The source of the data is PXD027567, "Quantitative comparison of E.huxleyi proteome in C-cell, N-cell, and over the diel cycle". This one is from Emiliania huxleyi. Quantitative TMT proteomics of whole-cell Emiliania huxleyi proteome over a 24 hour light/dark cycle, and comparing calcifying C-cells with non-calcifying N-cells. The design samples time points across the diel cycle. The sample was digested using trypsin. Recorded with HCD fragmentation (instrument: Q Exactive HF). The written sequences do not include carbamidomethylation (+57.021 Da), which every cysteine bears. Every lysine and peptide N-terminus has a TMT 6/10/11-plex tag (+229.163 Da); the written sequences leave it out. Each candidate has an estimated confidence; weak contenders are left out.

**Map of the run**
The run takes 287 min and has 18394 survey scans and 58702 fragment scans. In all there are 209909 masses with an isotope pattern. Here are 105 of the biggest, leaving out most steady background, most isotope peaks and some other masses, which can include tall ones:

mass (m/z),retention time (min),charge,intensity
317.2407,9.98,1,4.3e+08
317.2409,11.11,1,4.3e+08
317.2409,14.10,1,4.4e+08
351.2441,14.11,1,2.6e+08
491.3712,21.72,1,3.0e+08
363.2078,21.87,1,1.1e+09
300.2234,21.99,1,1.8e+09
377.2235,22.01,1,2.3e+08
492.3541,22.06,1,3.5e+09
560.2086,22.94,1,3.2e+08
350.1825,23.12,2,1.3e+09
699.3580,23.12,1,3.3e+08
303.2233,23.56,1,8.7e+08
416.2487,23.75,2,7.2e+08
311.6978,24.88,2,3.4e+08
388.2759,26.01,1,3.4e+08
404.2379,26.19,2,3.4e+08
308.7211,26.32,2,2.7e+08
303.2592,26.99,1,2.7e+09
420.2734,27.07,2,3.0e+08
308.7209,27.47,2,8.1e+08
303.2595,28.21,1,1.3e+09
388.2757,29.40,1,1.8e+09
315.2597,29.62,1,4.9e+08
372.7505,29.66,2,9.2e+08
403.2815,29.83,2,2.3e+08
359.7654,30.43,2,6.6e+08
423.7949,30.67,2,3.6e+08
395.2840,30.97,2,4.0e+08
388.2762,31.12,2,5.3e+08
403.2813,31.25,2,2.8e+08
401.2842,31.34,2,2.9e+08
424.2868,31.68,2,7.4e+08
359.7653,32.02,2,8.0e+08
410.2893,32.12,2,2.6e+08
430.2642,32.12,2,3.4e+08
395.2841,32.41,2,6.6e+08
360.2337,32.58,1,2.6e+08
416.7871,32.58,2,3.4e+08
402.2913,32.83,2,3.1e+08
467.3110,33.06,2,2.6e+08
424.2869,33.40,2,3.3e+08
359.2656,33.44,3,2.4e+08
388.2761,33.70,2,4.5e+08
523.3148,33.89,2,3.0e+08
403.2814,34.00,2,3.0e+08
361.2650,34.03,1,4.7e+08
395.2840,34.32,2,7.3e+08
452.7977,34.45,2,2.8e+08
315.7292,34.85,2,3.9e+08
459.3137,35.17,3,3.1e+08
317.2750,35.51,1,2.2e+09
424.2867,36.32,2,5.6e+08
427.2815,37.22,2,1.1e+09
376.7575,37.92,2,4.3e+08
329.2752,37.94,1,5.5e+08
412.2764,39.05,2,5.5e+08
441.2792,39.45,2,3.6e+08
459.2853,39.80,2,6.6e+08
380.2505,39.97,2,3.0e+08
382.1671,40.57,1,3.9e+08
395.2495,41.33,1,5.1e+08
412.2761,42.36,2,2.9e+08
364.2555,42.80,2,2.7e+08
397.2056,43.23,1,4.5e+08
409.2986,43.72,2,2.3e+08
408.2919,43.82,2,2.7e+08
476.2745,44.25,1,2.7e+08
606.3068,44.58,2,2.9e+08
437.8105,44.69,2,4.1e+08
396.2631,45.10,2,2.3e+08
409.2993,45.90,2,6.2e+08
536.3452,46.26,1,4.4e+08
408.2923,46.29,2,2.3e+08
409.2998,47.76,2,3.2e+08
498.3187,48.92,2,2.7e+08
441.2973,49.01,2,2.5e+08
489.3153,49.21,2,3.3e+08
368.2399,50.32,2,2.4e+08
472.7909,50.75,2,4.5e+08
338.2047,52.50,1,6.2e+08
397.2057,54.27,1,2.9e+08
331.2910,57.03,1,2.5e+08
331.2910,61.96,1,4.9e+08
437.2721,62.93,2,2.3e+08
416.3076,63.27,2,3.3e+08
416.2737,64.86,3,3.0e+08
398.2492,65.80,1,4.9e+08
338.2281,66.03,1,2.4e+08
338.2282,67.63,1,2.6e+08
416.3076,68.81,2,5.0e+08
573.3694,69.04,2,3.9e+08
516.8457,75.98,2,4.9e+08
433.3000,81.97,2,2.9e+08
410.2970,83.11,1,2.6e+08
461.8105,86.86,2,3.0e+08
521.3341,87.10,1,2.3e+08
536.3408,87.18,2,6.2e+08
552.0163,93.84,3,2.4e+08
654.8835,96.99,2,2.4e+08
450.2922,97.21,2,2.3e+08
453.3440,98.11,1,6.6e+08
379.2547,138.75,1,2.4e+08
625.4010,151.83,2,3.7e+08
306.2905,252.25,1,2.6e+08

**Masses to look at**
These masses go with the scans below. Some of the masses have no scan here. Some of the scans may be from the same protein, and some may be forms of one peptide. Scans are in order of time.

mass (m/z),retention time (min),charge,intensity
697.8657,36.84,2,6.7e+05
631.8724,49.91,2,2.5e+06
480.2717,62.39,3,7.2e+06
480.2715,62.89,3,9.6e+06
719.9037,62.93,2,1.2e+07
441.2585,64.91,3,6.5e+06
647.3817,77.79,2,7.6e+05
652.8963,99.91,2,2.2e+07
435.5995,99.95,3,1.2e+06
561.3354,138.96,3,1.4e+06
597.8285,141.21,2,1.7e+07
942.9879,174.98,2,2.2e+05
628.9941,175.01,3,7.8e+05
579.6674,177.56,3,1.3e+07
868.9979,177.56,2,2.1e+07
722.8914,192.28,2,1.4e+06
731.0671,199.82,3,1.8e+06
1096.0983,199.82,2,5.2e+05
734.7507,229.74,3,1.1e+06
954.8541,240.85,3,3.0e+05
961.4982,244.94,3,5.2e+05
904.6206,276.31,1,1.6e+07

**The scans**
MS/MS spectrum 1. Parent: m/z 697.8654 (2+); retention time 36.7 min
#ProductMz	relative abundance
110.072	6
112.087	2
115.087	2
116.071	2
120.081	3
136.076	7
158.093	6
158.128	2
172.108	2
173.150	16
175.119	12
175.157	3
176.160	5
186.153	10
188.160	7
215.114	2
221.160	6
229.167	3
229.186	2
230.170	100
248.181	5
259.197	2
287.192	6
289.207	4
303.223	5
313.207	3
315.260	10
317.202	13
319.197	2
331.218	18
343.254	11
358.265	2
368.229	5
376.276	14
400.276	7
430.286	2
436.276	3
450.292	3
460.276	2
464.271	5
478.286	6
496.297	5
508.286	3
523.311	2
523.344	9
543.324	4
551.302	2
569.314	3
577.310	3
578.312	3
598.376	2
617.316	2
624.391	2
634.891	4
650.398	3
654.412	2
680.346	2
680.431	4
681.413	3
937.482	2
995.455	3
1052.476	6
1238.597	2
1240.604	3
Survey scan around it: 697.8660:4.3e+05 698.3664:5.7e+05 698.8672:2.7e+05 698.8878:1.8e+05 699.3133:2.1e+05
Assignment: LGPTGGGGSSYGR [fairly confident]
Source protein: Uncharacterized protein (EHUX00137_LOCUS32823, A0A7S3T624)
Ion assignments: 230.170 cleaved tag, 175.119 y1, 343.254 b1, 315.260 a1, 136.076 Imm-Y, 400.276 b2, 158.093 y1-17, 1052.476 y12, 995.455 y11, 598.376 b4, 112.087 Imm-R-17, 215.114 y2-17

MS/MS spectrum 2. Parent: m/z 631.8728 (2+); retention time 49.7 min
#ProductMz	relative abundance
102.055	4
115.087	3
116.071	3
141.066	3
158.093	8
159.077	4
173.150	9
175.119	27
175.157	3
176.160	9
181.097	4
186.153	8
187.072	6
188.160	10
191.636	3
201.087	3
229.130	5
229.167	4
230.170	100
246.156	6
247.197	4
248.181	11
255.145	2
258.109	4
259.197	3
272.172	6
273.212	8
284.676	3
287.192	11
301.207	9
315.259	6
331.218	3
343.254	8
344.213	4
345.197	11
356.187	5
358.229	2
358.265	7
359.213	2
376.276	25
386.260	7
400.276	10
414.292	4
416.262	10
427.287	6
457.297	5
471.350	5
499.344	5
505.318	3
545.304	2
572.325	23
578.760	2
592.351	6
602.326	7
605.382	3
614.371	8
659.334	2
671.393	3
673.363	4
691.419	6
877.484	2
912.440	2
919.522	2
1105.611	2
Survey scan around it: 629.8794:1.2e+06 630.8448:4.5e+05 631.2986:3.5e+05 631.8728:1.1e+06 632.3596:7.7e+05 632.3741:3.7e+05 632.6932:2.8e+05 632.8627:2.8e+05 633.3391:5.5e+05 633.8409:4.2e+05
Assignment: GVADVSEK [confident]
Source protein: Uncharacterized protein (EHUX00137_LOCUS32823, A0A7S3T624)
Ion assignments: 230.170 cleaved tag, 376.276 y1, 572.325 b4, 287.192 b1, 358.265 a2, 386.260 b2, 691.419 y4, 592.351 y3, 457.297 b3, 102.055 Imm-E, 259.197 a1, 505.318 y2, 671.393 b5, 877.484 y6

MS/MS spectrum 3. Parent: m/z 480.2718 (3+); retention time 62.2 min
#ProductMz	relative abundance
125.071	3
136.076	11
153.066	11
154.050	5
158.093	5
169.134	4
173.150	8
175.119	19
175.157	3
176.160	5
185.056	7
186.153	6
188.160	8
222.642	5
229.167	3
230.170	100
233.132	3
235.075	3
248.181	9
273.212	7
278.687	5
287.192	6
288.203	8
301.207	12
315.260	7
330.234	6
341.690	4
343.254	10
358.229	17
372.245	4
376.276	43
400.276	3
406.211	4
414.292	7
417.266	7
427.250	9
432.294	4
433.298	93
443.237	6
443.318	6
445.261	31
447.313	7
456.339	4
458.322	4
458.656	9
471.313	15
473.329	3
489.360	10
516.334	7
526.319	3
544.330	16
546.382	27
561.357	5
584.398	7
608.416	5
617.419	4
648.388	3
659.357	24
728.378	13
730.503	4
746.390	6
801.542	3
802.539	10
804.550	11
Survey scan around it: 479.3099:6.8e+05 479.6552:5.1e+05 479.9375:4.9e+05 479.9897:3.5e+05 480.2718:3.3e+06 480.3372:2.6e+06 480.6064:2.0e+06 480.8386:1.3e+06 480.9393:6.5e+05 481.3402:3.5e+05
Assignment: AGSVDSM[Oxidation]IGK [confident]
Source protein: Light harvesting protein (EHUX00137_LOCUS45259, A0A7S3TXN3)
Ion assignments: 230.170 cleaved tag, 433.298 y2, 376.276 y1, 445.261 b3, 546.382 y3, 659.357 b5, 358.229 b2, 544.330 b4, 728.378 b6-18, 301.207 b1, 427.250 b3-18, 516.334 a4, 273.212 a1, 417.266 a3, 330.234 a2, 746.390 b6, 235.075 SM[Oxidation] internal, 526.319 b4-18

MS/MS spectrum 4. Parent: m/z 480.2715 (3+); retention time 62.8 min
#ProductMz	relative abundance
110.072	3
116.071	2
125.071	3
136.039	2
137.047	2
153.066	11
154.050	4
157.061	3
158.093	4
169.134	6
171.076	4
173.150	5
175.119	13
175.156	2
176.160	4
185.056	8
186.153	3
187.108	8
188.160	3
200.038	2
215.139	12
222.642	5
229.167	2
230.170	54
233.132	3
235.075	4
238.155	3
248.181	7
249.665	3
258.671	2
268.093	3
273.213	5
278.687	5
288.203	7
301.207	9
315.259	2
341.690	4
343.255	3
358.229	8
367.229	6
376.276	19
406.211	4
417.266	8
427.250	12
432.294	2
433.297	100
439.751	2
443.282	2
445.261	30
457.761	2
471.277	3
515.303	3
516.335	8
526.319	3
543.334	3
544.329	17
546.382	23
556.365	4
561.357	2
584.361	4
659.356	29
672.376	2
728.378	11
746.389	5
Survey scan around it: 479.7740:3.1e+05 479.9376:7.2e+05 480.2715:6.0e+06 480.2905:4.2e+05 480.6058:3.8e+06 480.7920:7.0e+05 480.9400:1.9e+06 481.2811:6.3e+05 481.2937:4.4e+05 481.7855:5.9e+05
Same precursor as scan 3. Shared peaks include scan 3's b2, b3, b4, b5, b6, y1, y2 and y3.
Assignment: AGSVDSM[Oxidation]IGK [confident]
Source protein: Light harvesting protein (EHUX00137_LOCUS45259, A0A7S3TXN3)
Ion assignments: 433.297 y2, 230.170 cleaved tag, 445.261 b3, 659.356 b5, 546.382 y3, 376.276 y1, 544.329 b4, 427.250 b3-18, 728.378 b6-18, 301.207 b1, 187.108 SV internal, 358.229 b2, 417.266 a3, 516.335 a4, 746.389 b6, 273.213 a1, 235.075 SM[Oxidation] internal, 526.319 b4-18

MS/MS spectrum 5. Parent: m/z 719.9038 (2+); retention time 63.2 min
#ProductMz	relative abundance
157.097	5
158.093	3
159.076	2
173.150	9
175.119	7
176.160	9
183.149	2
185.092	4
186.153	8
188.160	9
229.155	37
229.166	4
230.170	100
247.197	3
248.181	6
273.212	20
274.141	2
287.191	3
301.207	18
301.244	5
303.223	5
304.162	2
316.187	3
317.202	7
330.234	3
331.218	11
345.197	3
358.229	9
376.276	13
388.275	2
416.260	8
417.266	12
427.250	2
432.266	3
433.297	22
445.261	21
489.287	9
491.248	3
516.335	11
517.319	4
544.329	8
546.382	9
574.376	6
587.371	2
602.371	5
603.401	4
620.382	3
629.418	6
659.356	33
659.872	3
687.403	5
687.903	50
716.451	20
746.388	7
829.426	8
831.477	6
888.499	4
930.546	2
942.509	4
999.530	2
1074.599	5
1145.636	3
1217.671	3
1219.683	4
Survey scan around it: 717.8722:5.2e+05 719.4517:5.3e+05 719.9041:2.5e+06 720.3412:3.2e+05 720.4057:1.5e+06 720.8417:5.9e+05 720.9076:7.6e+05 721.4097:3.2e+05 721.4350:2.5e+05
The same neutral mass as scan 4, in a different charge state and at about the same time. The peaks in common include scan 4's b2, b3, b4, b5, b6, y1, y2 and y3.
Assignment: AGSVDSM[Oxidation]IGK [confident]
Source protein: Light harvesting protein (EHUX00137_LOCUS45259, A0A7S3TXN3)
Ion assignments: 230.170 cleaved tag, 687.903 parent-64^2, 659.356 b5, 433.297 y2, 445.261 b3, 716.451 y5-64, 273.212 a1, 301.207 b1, 376.276 y1, 417.266 a3, 516.335 a4, 358.229 b2, 546.382 y3, 544.329 b4, 829.426 b7-64, 746.388 b6, 629.418 y4-64, 831.477 y6-64, 1074.599 y9-64, 942.509 b8-64, 330.234 a2, 427.250 b3-18, 999.530 b9-64, 930.546 y7-64

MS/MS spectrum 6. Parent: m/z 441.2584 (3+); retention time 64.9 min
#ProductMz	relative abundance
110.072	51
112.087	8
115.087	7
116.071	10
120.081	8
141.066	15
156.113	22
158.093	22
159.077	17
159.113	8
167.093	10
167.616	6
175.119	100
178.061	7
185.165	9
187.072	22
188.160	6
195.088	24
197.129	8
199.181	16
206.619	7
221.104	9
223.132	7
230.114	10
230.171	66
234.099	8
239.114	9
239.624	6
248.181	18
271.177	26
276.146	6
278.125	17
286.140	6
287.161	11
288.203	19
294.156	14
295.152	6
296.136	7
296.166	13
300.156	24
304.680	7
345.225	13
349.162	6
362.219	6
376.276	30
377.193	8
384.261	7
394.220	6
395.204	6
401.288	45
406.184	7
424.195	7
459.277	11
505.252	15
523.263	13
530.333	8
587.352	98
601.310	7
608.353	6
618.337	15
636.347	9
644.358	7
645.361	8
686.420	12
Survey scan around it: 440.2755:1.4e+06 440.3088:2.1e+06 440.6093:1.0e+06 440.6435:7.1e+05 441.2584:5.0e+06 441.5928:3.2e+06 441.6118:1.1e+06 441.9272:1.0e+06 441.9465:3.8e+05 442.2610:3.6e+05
Assignment: none found

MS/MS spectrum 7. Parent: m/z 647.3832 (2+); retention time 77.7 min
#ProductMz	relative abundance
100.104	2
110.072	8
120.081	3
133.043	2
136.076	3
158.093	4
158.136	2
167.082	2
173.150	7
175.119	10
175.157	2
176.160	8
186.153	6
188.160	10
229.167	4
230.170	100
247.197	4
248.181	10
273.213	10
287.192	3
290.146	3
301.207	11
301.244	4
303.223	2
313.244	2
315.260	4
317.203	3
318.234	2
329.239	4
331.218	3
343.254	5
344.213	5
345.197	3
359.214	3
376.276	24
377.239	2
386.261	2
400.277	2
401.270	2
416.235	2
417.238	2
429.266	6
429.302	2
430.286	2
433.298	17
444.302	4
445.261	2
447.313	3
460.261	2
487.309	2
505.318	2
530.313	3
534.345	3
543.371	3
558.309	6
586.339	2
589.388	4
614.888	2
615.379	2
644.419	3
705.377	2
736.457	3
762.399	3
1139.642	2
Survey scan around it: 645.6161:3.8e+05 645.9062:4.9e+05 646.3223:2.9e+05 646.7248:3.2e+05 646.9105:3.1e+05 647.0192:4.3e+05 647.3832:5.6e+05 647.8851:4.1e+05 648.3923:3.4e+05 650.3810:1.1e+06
Assignment: AQEFGVGK [confident]
Source protein: Uncharacterized protein (EMIHUDRAFT_446436, R1BCC9)
Ion assignments: 230.170 cleaved tag, 376.276 y1, 433.298 y2, 301.207 b1, 273.213 a1, 429.266 b2, 558.309 b3, 589.388 y4, 762.399 b5, 530.313 a3, 736.457 y5, 120.081 Imm-F, 401.270 a2, 705.377 b4

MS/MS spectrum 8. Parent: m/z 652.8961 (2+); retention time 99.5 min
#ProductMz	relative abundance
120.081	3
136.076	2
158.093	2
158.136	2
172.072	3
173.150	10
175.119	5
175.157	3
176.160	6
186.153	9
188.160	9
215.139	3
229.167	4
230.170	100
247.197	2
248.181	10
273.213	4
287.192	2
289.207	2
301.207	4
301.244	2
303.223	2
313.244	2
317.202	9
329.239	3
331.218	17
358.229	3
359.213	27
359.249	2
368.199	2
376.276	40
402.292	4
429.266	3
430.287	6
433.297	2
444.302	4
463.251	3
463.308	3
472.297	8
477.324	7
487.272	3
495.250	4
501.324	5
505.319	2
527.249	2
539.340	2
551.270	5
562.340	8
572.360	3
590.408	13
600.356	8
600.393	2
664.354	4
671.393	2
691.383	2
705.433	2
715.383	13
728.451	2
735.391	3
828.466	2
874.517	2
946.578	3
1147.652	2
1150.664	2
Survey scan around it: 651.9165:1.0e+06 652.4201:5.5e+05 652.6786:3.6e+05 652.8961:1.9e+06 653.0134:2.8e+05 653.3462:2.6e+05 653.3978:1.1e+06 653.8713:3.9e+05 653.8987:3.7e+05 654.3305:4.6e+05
Assignment: ELQDLTK [confident]
Source protein: UBC core domain-containing protein (EMIHUDRAFT_444197, R1E9A4)
Ion assignments: 230.170 cleaved tag, 376.276 y1, 359.213 b1, 331.218 a1, 590.408 y3, 715.383 b4, 472.297 b2, 600.356 b3, 477.324 y2, 444.302 a2, 946.578 y6, 572.360 a3, 828.466 b5, 705.433 y4, 359.249 y1-17

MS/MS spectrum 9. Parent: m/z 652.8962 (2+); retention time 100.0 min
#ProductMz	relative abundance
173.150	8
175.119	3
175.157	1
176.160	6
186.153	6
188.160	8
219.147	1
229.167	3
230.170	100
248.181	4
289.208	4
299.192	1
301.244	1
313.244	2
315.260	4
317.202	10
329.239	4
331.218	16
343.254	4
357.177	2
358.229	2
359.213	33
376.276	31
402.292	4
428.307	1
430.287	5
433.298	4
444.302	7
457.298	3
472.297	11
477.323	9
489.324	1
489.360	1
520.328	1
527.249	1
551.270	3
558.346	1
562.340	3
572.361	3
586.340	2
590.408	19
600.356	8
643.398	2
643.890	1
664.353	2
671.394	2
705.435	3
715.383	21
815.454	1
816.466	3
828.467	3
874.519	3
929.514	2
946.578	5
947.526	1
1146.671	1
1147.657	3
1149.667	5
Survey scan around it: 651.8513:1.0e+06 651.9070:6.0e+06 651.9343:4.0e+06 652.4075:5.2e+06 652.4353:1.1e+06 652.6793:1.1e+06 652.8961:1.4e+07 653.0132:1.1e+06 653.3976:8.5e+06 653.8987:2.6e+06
Same precursor as scan 8. The peaks in common include scan 8's b3, b4, b5, y1, y2, y3, y4 and y6.
Assignment: ELQDLTK [confident]
Source protein: UBC core domain-containing protein (EMIHUDRAFT_444197, R1E9A4)
Ion assignments: 230.170 cleaved tag, 359.213 b1, 376.276 y1, 715.383 b4, 590.408 y3, 331.218 a1, 472.297 b2, 477.323 y2, 600.356 b3, 444.302 a2, 946.578 y6, 828.467 b5, 572.361 a3, 705.435 y4, 816.466 y5-17, 929.514 b6, 357.177 LQD internal, 643.890 parent-18^2

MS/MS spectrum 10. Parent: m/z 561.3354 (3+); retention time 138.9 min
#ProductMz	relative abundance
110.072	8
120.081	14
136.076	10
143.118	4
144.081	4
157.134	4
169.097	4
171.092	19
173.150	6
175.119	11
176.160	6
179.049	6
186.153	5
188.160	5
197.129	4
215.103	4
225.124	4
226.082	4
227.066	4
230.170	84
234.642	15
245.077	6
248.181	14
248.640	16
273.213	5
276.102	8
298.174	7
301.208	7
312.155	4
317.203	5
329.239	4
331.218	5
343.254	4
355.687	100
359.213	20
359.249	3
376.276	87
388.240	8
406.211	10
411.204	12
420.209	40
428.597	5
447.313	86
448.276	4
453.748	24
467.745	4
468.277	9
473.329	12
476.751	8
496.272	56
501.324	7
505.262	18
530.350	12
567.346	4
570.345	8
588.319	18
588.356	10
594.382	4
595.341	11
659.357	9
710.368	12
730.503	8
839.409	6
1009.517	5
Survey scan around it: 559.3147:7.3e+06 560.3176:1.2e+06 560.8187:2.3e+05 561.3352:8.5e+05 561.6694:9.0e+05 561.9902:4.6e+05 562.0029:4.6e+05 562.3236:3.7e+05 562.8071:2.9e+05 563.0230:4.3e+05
Assignment: EHVDELGLLAK [confident]
Source protein: Uncharacterized protein (EMIHUDRAFT_461587, R1BY82)
Ion assignments: 355.687 b4^2, 376.276 y1, 447.313 y2, 230.170 cleaved tag, 496.272 b2, 420.209 b5^2, 359.213 b1, 505.262 b7^2, 248.640 b2^2, 710.368 b4, 411.204 b5-18^2, 595.341 b3, 468.277 a2, 110.072 Imm-H, 730.503 y5, 476.751 b6^2, 298.174 b3^2, 839.409 b5, 245.077 DE internal, 331.218 a1, 1009.517 b7, 467.745 b6-18^2, 567.346 a3, 227.066 DE-18 internal, 215.103 VD internal, 359.249 y1-17

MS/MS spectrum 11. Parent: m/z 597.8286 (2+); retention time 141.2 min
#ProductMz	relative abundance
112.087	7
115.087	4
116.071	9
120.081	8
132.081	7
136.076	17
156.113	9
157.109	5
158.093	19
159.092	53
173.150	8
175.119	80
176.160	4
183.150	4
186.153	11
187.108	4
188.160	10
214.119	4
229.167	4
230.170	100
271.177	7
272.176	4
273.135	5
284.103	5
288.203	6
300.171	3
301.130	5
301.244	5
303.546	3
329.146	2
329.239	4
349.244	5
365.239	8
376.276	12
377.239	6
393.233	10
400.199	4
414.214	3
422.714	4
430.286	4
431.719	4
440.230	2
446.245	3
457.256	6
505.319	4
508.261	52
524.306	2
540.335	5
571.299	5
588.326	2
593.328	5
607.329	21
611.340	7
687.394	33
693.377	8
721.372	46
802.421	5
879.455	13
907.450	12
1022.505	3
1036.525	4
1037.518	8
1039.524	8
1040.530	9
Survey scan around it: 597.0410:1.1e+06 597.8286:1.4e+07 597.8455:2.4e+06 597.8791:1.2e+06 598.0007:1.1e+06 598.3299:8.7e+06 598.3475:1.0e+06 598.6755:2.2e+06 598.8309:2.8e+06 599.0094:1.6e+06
Assignment: YDVNWLR [confident]
Source protein: Light harvesting protein (EHUX00137_LOCUS45259, A0A7S3TXN3)
Ion assignments: 230.170 cleaved tag, 175.119 y1, 159.092 Imm-W, 508.261 b2, 721.372 b4, 687.394 y5, 607.329 b3, 158.093 y1-17, 136.076 Imm-Y, 879.455 a5, 907.450 b5, 393.233 b1, 365.239 a1, 693.377 a4, 271.177 y2-17, 112.087 Imm-R-17, 457.256 y3-17, 288.203 y2, 157.109 y1-18, 301.130 NW internal, 571.299 y4-17, 273.135 NW-28 internal, 802.421 y6, 400.199 VNW internal, 272.176 WL-28 internal, 214.119 VN internal, 300.171 WL internal, 414.214 NWL internal, 588.326 y4, 329.146 DVN internal

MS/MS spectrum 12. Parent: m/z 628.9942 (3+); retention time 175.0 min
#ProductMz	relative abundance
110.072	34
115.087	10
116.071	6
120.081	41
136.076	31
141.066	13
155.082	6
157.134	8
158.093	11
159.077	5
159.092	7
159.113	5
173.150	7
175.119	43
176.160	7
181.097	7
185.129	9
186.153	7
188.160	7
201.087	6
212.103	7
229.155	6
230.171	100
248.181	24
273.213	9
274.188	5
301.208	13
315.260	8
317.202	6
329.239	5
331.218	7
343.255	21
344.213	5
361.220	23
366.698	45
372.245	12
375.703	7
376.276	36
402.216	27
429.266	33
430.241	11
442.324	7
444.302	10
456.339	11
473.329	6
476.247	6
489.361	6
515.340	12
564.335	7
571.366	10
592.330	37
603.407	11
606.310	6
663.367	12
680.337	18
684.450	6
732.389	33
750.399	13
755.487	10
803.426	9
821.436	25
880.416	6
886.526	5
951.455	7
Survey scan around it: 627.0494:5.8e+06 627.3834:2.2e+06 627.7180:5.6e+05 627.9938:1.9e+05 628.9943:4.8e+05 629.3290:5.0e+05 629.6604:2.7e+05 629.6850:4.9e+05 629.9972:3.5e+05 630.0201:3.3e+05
Assignment: AAGYASALAAEGFDSVR [confident]
Source protein: Uncharacterized protein (EMIHUDRAFT_103747, R1DT11)
Ion assignments: 230.171 cleaved tag, 175.119 y1, 120.081 Imm-F, 592.330 b4, 732.389 b6-18, 429.266 b3, 136.076 Imm-Y, 821.436 b7, 361.220 y3, 680.337 y6, 301.208 b1, 750.399 b6, 141.066 AS-18 internal, 663.367 b5, 372.245 b2, 158.093 y1-17, 273.213 a1, 185.129 AL internal, 803.426 b7-18, 157.134 AL-28 internal, 951.455 y9, 564.335 a4, 201.087 AE internal, 880.416 y8, 476.247 y4, 274.188 y2, 159.077 AS internal

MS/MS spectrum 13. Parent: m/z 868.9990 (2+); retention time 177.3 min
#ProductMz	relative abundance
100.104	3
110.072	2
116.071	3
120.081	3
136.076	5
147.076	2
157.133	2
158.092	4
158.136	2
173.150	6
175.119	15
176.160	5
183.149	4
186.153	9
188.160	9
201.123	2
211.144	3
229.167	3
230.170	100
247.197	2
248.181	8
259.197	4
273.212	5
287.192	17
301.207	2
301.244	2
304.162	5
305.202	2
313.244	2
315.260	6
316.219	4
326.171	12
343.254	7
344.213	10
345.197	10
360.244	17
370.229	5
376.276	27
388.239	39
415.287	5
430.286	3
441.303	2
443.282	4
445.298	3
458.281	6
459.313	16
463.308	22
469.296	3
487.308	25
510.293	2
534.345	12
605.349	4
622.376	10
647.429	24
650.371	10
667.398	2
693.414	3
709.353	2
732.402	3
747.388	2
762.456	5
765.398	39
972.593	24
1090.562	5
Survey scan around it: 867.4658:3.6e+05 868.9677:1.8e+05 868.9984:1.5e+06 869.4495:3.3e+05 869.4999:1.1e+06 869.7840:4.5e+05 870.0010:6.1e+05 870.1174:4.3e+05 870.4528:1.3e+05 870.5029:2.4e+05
Assignment: GTVYDPLDLASK [confident]
Source protein: Light harvesting protein (EHUX00137_LOCUS45259, A0A7S3TXN3)
Ion assignments: 230.170 cleaved tag, 388.239 b2, 765.398 b5, 376.276 y1, 487.308 b3, 972.593 y7, 647.429 y4, 463.308 y2, 360.244 a2, 287.192 b1, 459.313 a3, 326.171 DPL internal, 534.345 y3, 650.371 b4, 622.376 a4, 136.076 Imm-Y, 1090.562 b8, 762.456 y5, 370.229 b2-18, 183.149 PL-28 internal, 259.197 a1, 469.296 b3-18, 445.298 y2-18, 211.144 PL internal, 201.123 TV internal, 510.293 PLDLA internal, 747.388 b5-18

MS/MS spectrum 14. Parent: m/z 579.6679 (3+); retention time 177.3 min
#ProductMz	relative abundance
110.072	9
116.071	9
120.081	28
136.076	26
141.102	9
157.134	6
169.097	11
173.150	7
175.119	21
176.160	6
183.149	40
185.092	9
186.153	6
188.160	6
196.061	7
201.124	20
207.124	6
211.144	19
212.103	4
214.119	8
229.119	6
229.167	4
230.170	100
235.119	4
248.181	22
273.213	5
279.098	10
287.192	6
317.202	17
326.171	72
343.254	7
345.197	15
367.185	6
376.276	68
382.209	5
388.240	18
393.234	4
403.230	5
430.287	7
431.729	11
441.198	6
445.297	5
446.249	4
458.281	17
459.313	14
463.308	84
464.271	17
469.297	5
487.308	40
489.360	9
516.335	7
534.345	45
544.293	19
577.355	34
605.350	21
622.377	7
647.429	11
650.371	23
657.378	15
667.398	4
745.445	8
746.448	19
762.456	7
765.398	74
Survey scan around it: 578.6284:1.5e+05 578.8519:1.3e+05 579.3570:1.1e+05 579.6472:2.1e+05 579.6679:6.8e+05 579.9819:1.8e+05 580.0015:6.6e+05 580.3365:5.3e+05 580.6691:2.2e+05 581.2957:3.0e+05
The same neutral mass as scan 13, at another charge and at about the same time. The peaks in common include that scan's b3, b4, b5, y1, y2, y3, y4 and y5.
Assignment: GTVYDPLDLASK [confident]
Source protein: Light harvesting protein (EHUX00137_LOCUS45259, A0A7S3TXN3)
Ion assignments: 230.170 cleaved tag, 463.308 y2, 765.398 b5, 326.171 DPL internal, 376.276 y1, 534.345 y3, 487.308 b3, 136.076 Imm-Y, 650.371 b4, 388.240 b2, 459.313 a3, 647.429 y4, 622.377 a4, 516.335 y3-18, 762.456 y5, 441.198 DPLD internal, 287.192 b1, 445.297 y2-18, 469.297 b3-18

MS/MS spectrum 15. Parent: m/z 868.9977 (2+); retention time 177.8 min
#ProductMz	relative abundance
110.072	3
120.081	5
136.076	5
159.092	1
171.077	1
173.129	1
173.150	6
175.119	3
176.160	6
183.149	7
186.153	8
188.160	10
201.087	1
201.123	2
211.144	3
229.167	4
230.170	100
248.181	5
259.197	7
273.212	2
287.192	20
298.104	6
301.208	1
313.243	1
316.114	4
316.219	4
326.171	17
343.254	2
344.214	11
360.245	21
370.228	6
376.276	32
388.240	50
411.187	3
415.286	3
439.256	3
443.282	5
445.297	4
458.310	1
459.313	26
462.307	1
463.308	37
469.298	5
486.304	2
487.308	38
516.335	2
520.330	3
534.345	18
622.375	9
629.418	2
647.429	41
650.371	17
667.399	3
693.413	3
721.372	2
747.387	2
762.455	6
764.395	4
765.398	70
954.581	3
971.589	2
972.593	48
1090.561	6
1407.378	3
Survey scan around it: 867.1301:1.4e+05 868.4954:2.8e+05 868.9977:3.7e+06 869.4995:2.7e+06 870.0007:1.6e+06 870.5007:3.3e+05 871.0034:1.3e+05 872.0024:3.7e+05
The same neutral mass as scan 14, at another charge. Recurring here: scan 14's b3, b4, b5, y1, y2, y3, y4 and y5.
Assignment: GTVYDPLDLASK [confident]
Source protein: Light harvesting protein (EHUX00137_LOCUS45259, A0A7S3TXN3)
Ion assignments: 230.170 cleaved tag, 765.398 b5, 388.240 b2, 972.593 y7, 647.429 y4, 487.308 b3, 463.308 y2, 376.276 y1, 459.313 a3, 360.245 a2, 287.192 b1, 534.345 y3, 326.171 DPL internal, 650.371 b4, 622.375 a4, 183.149 PL-28 internal, 259.197 a1, 762.455 y5, 1090.561 b8, 370.228 b2-18, 469.298 b3-18, 136.076 Imm-Y, 445.297 y2-18, 954.581 y7-18, 211.144 PL internal, 439.256 PLDL internal, 629.418 y4-18, 516.335 y3-18, 201.123 TV internal, 747.387 b5-18, 173.129 TV-28 internal

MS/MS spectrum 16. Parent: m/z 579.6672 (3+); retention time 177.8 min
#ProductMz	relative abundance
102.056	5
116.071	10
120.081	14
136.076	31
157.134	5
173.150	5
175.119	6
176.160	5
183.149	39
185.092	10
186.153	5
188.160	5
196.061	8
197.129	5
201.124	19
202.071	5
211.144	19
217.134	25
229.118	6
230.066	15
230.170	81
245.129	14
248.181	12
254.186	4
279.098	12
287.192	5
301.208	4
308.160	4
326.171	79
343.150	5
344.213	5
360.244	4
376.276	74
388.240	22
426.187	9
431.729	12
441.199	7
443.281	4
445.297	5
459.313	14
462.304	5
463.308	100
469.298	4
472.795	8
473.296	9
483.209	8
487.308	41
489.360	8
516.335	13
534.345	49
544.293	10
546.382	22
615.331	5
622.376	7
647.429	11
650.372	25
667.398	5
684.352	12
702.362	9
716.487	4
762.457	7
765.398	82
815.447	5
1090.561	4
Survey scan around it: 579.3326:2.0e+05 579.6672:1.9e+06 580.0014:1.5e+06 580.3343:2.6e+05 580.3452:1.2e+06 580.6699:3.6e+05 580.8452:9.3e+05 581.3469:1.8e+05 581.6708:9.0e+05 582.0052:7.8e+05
Same neutral mass as scan 15, at another charge and at about the same time. The peaks in common include scan 15's b4, b5, b8, y1, y2, y3, y4 and y5.
Assignment: GTVYDPLDLASK [confident]
Source protein: Light harvesting protein (EHUX00137_LOCUS45259, A0A7S3TXN3)
Ion assignments: 463.308 y2, 765.398 b5, 230.170 cleaved tag, 326.171 DPL internal, 376.276 y1, 534.345 y3, 487.308 b3, 183.149 PL-28 internal, 136.076 Imm-Y, 650.372 b4, 388.240 b2, 201.124 TV internal, 211.144 PL internal, 459.313 a3, 516.335 y3-18, 279.098 YD internal, 647.429 y4, 441.199 DPLD internal, 622.376 a4, 762.457 y5, 229.118 LD internal, 445.297 y2-18, 287.192 b1, 360.244 a2, 469.298 b3-18, 1090.561 b8

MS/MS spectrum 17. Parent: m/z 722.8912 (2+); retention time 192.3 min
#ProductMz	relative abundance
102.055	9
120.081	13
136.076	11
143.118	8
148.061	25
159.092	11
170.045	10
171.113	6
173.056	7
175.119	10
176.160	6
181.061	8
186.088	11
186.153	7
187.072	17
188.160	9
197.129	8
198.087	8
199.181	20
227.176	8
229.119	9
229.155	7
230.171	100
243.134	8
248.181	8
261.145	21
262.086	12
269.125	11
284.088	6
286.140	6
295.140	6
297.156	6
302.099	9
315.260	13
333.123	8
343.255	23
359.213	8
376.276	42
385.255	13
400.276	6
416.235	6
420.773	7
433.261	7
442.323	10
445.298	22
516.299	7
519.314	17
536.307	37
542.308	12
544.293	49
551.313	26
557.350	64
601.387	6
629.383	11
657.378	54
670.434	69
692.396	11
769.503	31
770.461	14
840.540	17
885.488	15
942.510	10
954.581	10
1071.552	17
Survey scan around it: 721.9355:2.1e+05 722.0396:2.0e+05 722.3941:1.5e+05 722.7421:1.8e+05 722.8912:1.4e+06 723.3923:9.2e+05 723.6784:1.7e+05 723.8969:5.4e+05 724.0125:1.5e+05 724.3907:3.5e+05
Assignment: EGQLLDGELLE [confident]
Source protein: Uncharacterized protein (EHUX00137_LOCUS32823, A0A7S3T624)
Ion assignments: 230.171 cleaved tag, 657.378 b4, 544.293 b3, 148.061 y1, 261.145 y2, 1071.552 b8, 885.488 b6, 770.461 b5, 629.383 a4, 942.510 b7, 302.099 DGE internal, 102.055 Imm-E, 359.213 b1, 243.134 y2-18, 516.299 a3, 284.088 DGE-18 internal, 416.235 b2, 286.140 LDG internal

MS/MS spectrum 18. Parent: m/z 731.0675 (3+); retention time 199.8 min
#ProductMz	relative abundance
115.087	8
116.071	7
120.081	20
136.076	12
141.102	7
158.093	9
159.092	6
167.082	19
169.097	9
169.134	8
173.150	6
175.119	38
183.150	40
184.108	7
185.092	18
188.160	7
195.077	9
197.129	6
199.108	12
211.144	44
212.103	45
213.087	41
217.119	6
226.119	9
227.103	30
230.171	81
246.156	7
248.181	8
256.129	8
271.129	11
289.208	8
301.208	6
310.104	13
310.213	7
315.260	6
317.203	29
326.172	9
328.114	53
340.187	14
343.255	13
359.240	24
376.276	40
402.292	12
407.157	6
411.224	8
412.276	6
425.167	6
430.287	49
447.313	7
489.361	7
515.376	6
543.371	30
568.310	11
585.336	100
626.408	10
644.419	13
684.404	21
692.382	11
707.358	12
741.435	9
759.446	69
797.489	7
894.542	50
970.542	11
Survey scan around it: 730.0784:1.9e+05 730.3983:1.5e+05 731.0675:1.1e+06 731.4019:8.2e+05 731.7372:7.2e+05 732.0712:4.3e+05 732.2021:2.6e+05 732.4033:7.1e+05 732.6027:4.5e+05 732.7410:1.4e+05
Assignment: SLLTDPNPDDPLVPEIAR [confident]
Source protein: UBC core domain-containing protein (EMIHUDRAFT_444197, R1E9A4)
Ion assignments: 585.336 y5, 230.171 cleaved tag, 759.446 b5, 328.114 PDD internal, 894.542 y8, 430.287 b2, 212.103 PN internal, 211.144 PL internal, 213.087 DP internal, 183.150 PL-28 internal, 175.119 y1, 227.103 PE internal, 543.371 b3, 317.203 b1, 359.240 y3, 684.404 y6, 185.092 DP-28 internal, 340.187 PEI internal, 644.419 b4, 199.108 PE-28 internal, 402.292 a2, 970.542 b7, 568.310 y5-17, 626.408 b4-18, 741.435 b5-18, 326.172 DPL internal, 158.093 y1-17, 169.134 VP-28 internal, 289.208 a1, 411.224 PEIA internal, 797.489 y7, 310.213 PLV internal, 184.108 PN-28 internal, 246.156 y2, 197.129 VP internal, 425.167 PDDP internal, 515.376 a3, 412.276 b2-18

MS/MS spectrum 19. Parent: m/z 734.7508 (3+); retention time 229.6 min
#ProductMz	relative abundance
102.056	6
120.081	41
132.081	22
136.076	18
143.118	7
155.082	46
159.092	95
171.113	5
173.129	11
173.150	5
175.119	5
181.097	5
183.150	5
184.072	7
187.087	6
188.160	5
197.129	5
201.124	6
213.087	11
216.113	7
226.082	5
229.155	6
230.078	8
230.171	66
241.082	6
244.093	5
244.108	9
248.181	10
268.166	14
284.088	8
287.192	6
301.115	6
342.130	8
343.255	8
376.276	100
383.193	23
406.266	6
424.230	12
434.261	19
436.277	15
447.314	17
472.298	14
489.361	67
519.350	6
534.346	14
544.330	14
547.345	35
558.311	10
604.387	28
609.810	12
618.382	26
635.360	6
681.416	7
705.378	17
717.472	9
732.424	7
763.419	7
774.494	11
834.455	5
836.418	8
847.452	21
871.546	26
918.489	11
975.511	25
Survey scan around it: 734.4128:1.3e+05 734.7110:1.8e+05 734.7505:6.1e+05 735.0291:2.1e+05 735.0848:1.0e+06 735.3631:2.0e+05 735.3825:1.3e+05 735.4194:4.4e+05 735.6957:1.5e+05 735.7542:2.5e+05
Assignment: GFLANDAGWGLPGLDIK [confident]
Source protein: Light harvesting protein (EHUX00137_LOCUS45259, A0A7S3TXN3)
Ion assignments: 376.276 y1, 159.092 Imm-W, 489.361 y2, 230.171 cleaved tag, 155.082 PG internal, 120.081 Imm-F, 547.345 b3, 604.387 y3, 871.546 y6, 618.382 b4, 975.511 b8, 383.193 PGLD internal, 847.452 b6, 434.261 b2, 436.277 y6^2, 268.166 GLP internal, 918.489 b7, 774.494 y5, 717.472 y4, 244.108 GW internal, 230.078 ND internal, 143.118 GL-28 internal, 216.113 GW-28 internal, 732.424 b5, 287.192 b1, 301.115 AND internal, 406.266 a2, 519.350 a3, 244.093 DAG internal, 171.113 GL internal

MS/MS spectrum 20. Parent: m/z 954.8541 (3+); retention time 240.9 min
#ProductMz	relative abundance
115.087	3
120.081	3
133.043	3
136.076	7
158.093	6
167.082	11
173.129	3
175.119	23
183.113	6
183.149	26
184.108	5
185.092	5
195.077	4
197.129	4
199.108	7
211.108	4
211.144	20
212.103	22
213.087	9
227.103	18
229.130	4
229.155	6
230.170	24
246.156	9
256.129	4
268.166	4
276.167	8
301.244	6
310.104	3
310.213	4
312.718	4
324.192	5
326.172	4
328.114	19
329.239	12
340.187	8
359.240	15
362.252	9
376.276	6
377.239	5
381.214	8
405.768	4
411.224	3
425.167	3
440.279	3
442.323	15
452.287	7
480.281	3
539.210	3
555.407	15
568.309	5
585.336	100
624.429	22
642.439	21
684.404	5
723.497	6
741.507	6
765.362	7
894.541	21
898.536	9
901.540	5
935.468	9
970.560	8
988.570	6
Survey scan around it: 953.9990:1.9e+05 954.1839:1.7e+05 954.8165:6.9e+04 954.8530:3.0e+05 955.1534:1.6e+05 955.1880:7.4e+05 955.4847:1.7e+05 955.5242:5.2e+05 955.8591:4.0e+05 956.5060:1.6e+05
Compared with scan 18, this peptide measures about 671.36 Da heavier. Recurring here: that scan's y1, y2, y3, y5, y6 and y8. Shifted by that mass: that scan's b1 to 988.570 (b7 here).
Assignment: VLLSVCSLLTDPNPDDPLVPEIAR [confident]
Source protein: UBC core domain-containing protein (EMIHUDRAFT_444197, R1E9A4)
Ion assignments: 585.336 y5, 183.149 PL-28 internal, 230.170 cleaved tag, 175.119 y1, 624.429 b4-18, 212.103 PN internal, 642.439 b4, 894.541 y8, 211.144 PL internal, 328.114 PDD internal, 227.103 PE internal, 442.323 b2, 555.407 b3, 359.240 y3, 329.239 b1, 246.156 y2, 213.087 DP internal, 970.560 b7-18, 340.187 PEI internal, 199.108 PE-28 internal, 301.244 a1, 741.507 b5, 158.093 y1-17, 988.570 b7, 723.497 b5-18, 568.309 y5-17, 185.092 DP-28 internal, 184.108 PN-28 internal, 684.404 y6, 901.540 b6, 229.130 y2-17, 310.213 PLV internal, 326.172 DPL internal, 197.129 VP internal, 411.224 PEIA internal, 133.043 Imm-C(cam), 539.210 PNPDD internal, 425.167 PDDP internal

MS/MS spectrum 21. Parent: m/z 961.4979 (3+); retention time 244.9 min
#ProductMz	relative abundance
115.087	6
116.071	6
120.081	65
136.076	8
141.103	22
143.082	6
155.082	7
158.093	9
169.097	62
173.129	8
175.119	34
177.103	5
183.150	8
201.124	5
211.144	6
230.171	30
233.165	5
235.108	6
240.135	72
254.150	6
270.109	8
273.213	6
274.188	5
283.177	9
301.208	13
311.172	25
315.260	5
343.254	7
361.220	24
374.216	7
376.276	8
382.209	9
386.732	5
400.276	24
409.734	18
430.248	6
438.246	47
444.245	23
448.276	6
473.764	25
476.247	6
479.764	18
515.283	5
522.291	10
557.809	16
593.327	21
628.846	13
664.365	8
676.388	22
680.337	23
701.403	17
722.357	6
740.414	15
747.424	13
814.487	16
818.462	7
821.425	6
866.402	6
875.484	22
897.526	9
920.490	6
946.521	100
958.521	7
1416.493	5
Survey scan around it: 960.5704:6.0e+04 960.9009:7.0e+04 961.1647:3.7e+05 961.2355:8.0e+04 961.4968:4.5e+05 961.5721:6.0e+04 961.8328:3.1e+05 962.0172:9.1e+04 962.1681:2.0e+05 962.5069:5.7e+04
Assignment: AFLDAAGAPAAAAAGFASALAADGFDSVR picked at isotope +1 [fairly confident]
Source protein: Uncharacterized protein (EMIHUDRAFT_103747, R1DT11)
Ion assignments: 946.521 b8, 240.135 APA internal, 120.081 Imm-F, 175.119 y1, 230.171 cleaved tag, 311.172 APAA internal, 361.220 y3, 680.337 y6, 676.388 b4, 875.484 b7, 301.208 b1, 747.424 b5, 382.209 PAAAA internal, 158.093 y1-17, 818.462 b6, 476.247 y4, 448.276 b2, 866.402 y8, 273.213 a1, 274.188 y2

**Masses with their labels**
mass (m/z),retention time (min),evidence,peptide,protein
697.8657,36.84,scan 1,LGPTGGGGSSYGR,Uncharacterized protein (A0A7S3T624)
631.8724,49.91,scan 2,GVADVSEK,Uncharacterized protein (A0A7S3T624)
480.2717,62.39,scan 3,AGSVDSM[Oxidation]IGK,Light harvesting protein (A0A7S3TXN3)
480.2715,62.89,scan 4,AGSVDSM[Oxidation]IGK,Light harvesting protein (A0A7S3TXN3)
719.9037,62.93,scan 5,AGSVDSM[Oxidation]IGK,Light harvesting protein (A0A7S3TXN3)
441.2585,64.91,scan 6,unknown,-
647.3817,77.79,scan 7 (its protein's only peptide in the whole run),AQEFGVGK,Uncharacterized protein (R1BCC9) (rests on one peptide)
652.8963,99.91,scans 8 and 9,ELQDLTK,UBC core domain-containing protein (R1E9A4)
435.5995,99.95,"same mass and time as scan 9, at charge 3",ELQDLTK,UBC core domain-containing protein (R1E9A4)
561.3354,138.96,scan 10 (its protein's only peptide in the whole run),EHVDELGLLAK,Uncharacterized protein (R1BY82) (rests on one peptide)
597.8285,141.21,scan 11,YDVNWLR,Light harvesting protein (A0A7S3TXN3)
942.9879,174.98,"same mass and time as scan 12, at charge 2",AAGYASALAAEGFDSVR,Uncharacterized protein (R1DT11)
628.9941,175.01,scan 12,AAGYASALAAEGFDSVR,Uncharacterized protein (R1DT11)
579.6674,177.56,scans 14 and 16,GTVYDPLDLASK,Light harvesting protein (A0A7S3TXN3)
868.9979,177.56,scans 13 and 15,GTVYDPLDLASK,Light harvesting protein (A0A7S3TXN3)
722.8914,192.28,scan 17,EGQLLDGELLE,Uncharacterized protein (A0A7S3T624)
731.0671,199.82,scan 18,SLLTDPNPDDPLVPEIAR,UBC core domain-containing protein (R1E9A4)
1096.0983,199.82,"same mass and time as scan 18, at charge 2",SLLTDPNPDDPLVPEIAR,UBC core domain-containing protein (R1E9A4)
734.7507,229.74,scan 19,GFLANDAGWGLPGLDIK,Light harvesting protein (A0A7S3TXN3)
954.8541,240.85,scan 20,VLLSVCSLLTDPNPDDPLVPEIAR,UBC core domain-containing protein (R1E9A4)
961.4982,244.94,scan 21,AFLDAAGAPAAAAAGFASALAADGFDSVR picked at isotope +1,Uncharacterized protein (R1DT11)
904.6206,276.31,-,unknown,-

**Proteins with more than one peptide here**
- Scans 1, 2 and 17: 3 peptides of Uncharacterized protein (EHUX00137_LOCUS32823, A0A7S3T624). These scans cover residues 36-43 and 334-357 of its 357 residues.
- Scans 3, 4, 5, 11, 13, 14, 15, 16 and 19: 4 peptides of Light harvesting protein (EHUX00137_LOCUS45259, A0A7S3TXN3). These scans cover residues 38-47, 52-70 and 86-102 of its 170 residues.
- Scans 8, 9, 18 and 20: 3 peptides of UBC core domain-containing protein (EMIHUDRAFT_444197, R1E9A4). These scans cover residues 10-16 and 103-126 of its 148 residues.
- Scans 12 and 21: 2 peptides of Uncharacterized protein (EMIHUDRAFT_103747, R1DT11). These scans cover residues 420-436 and 471-499 of its 676 residues.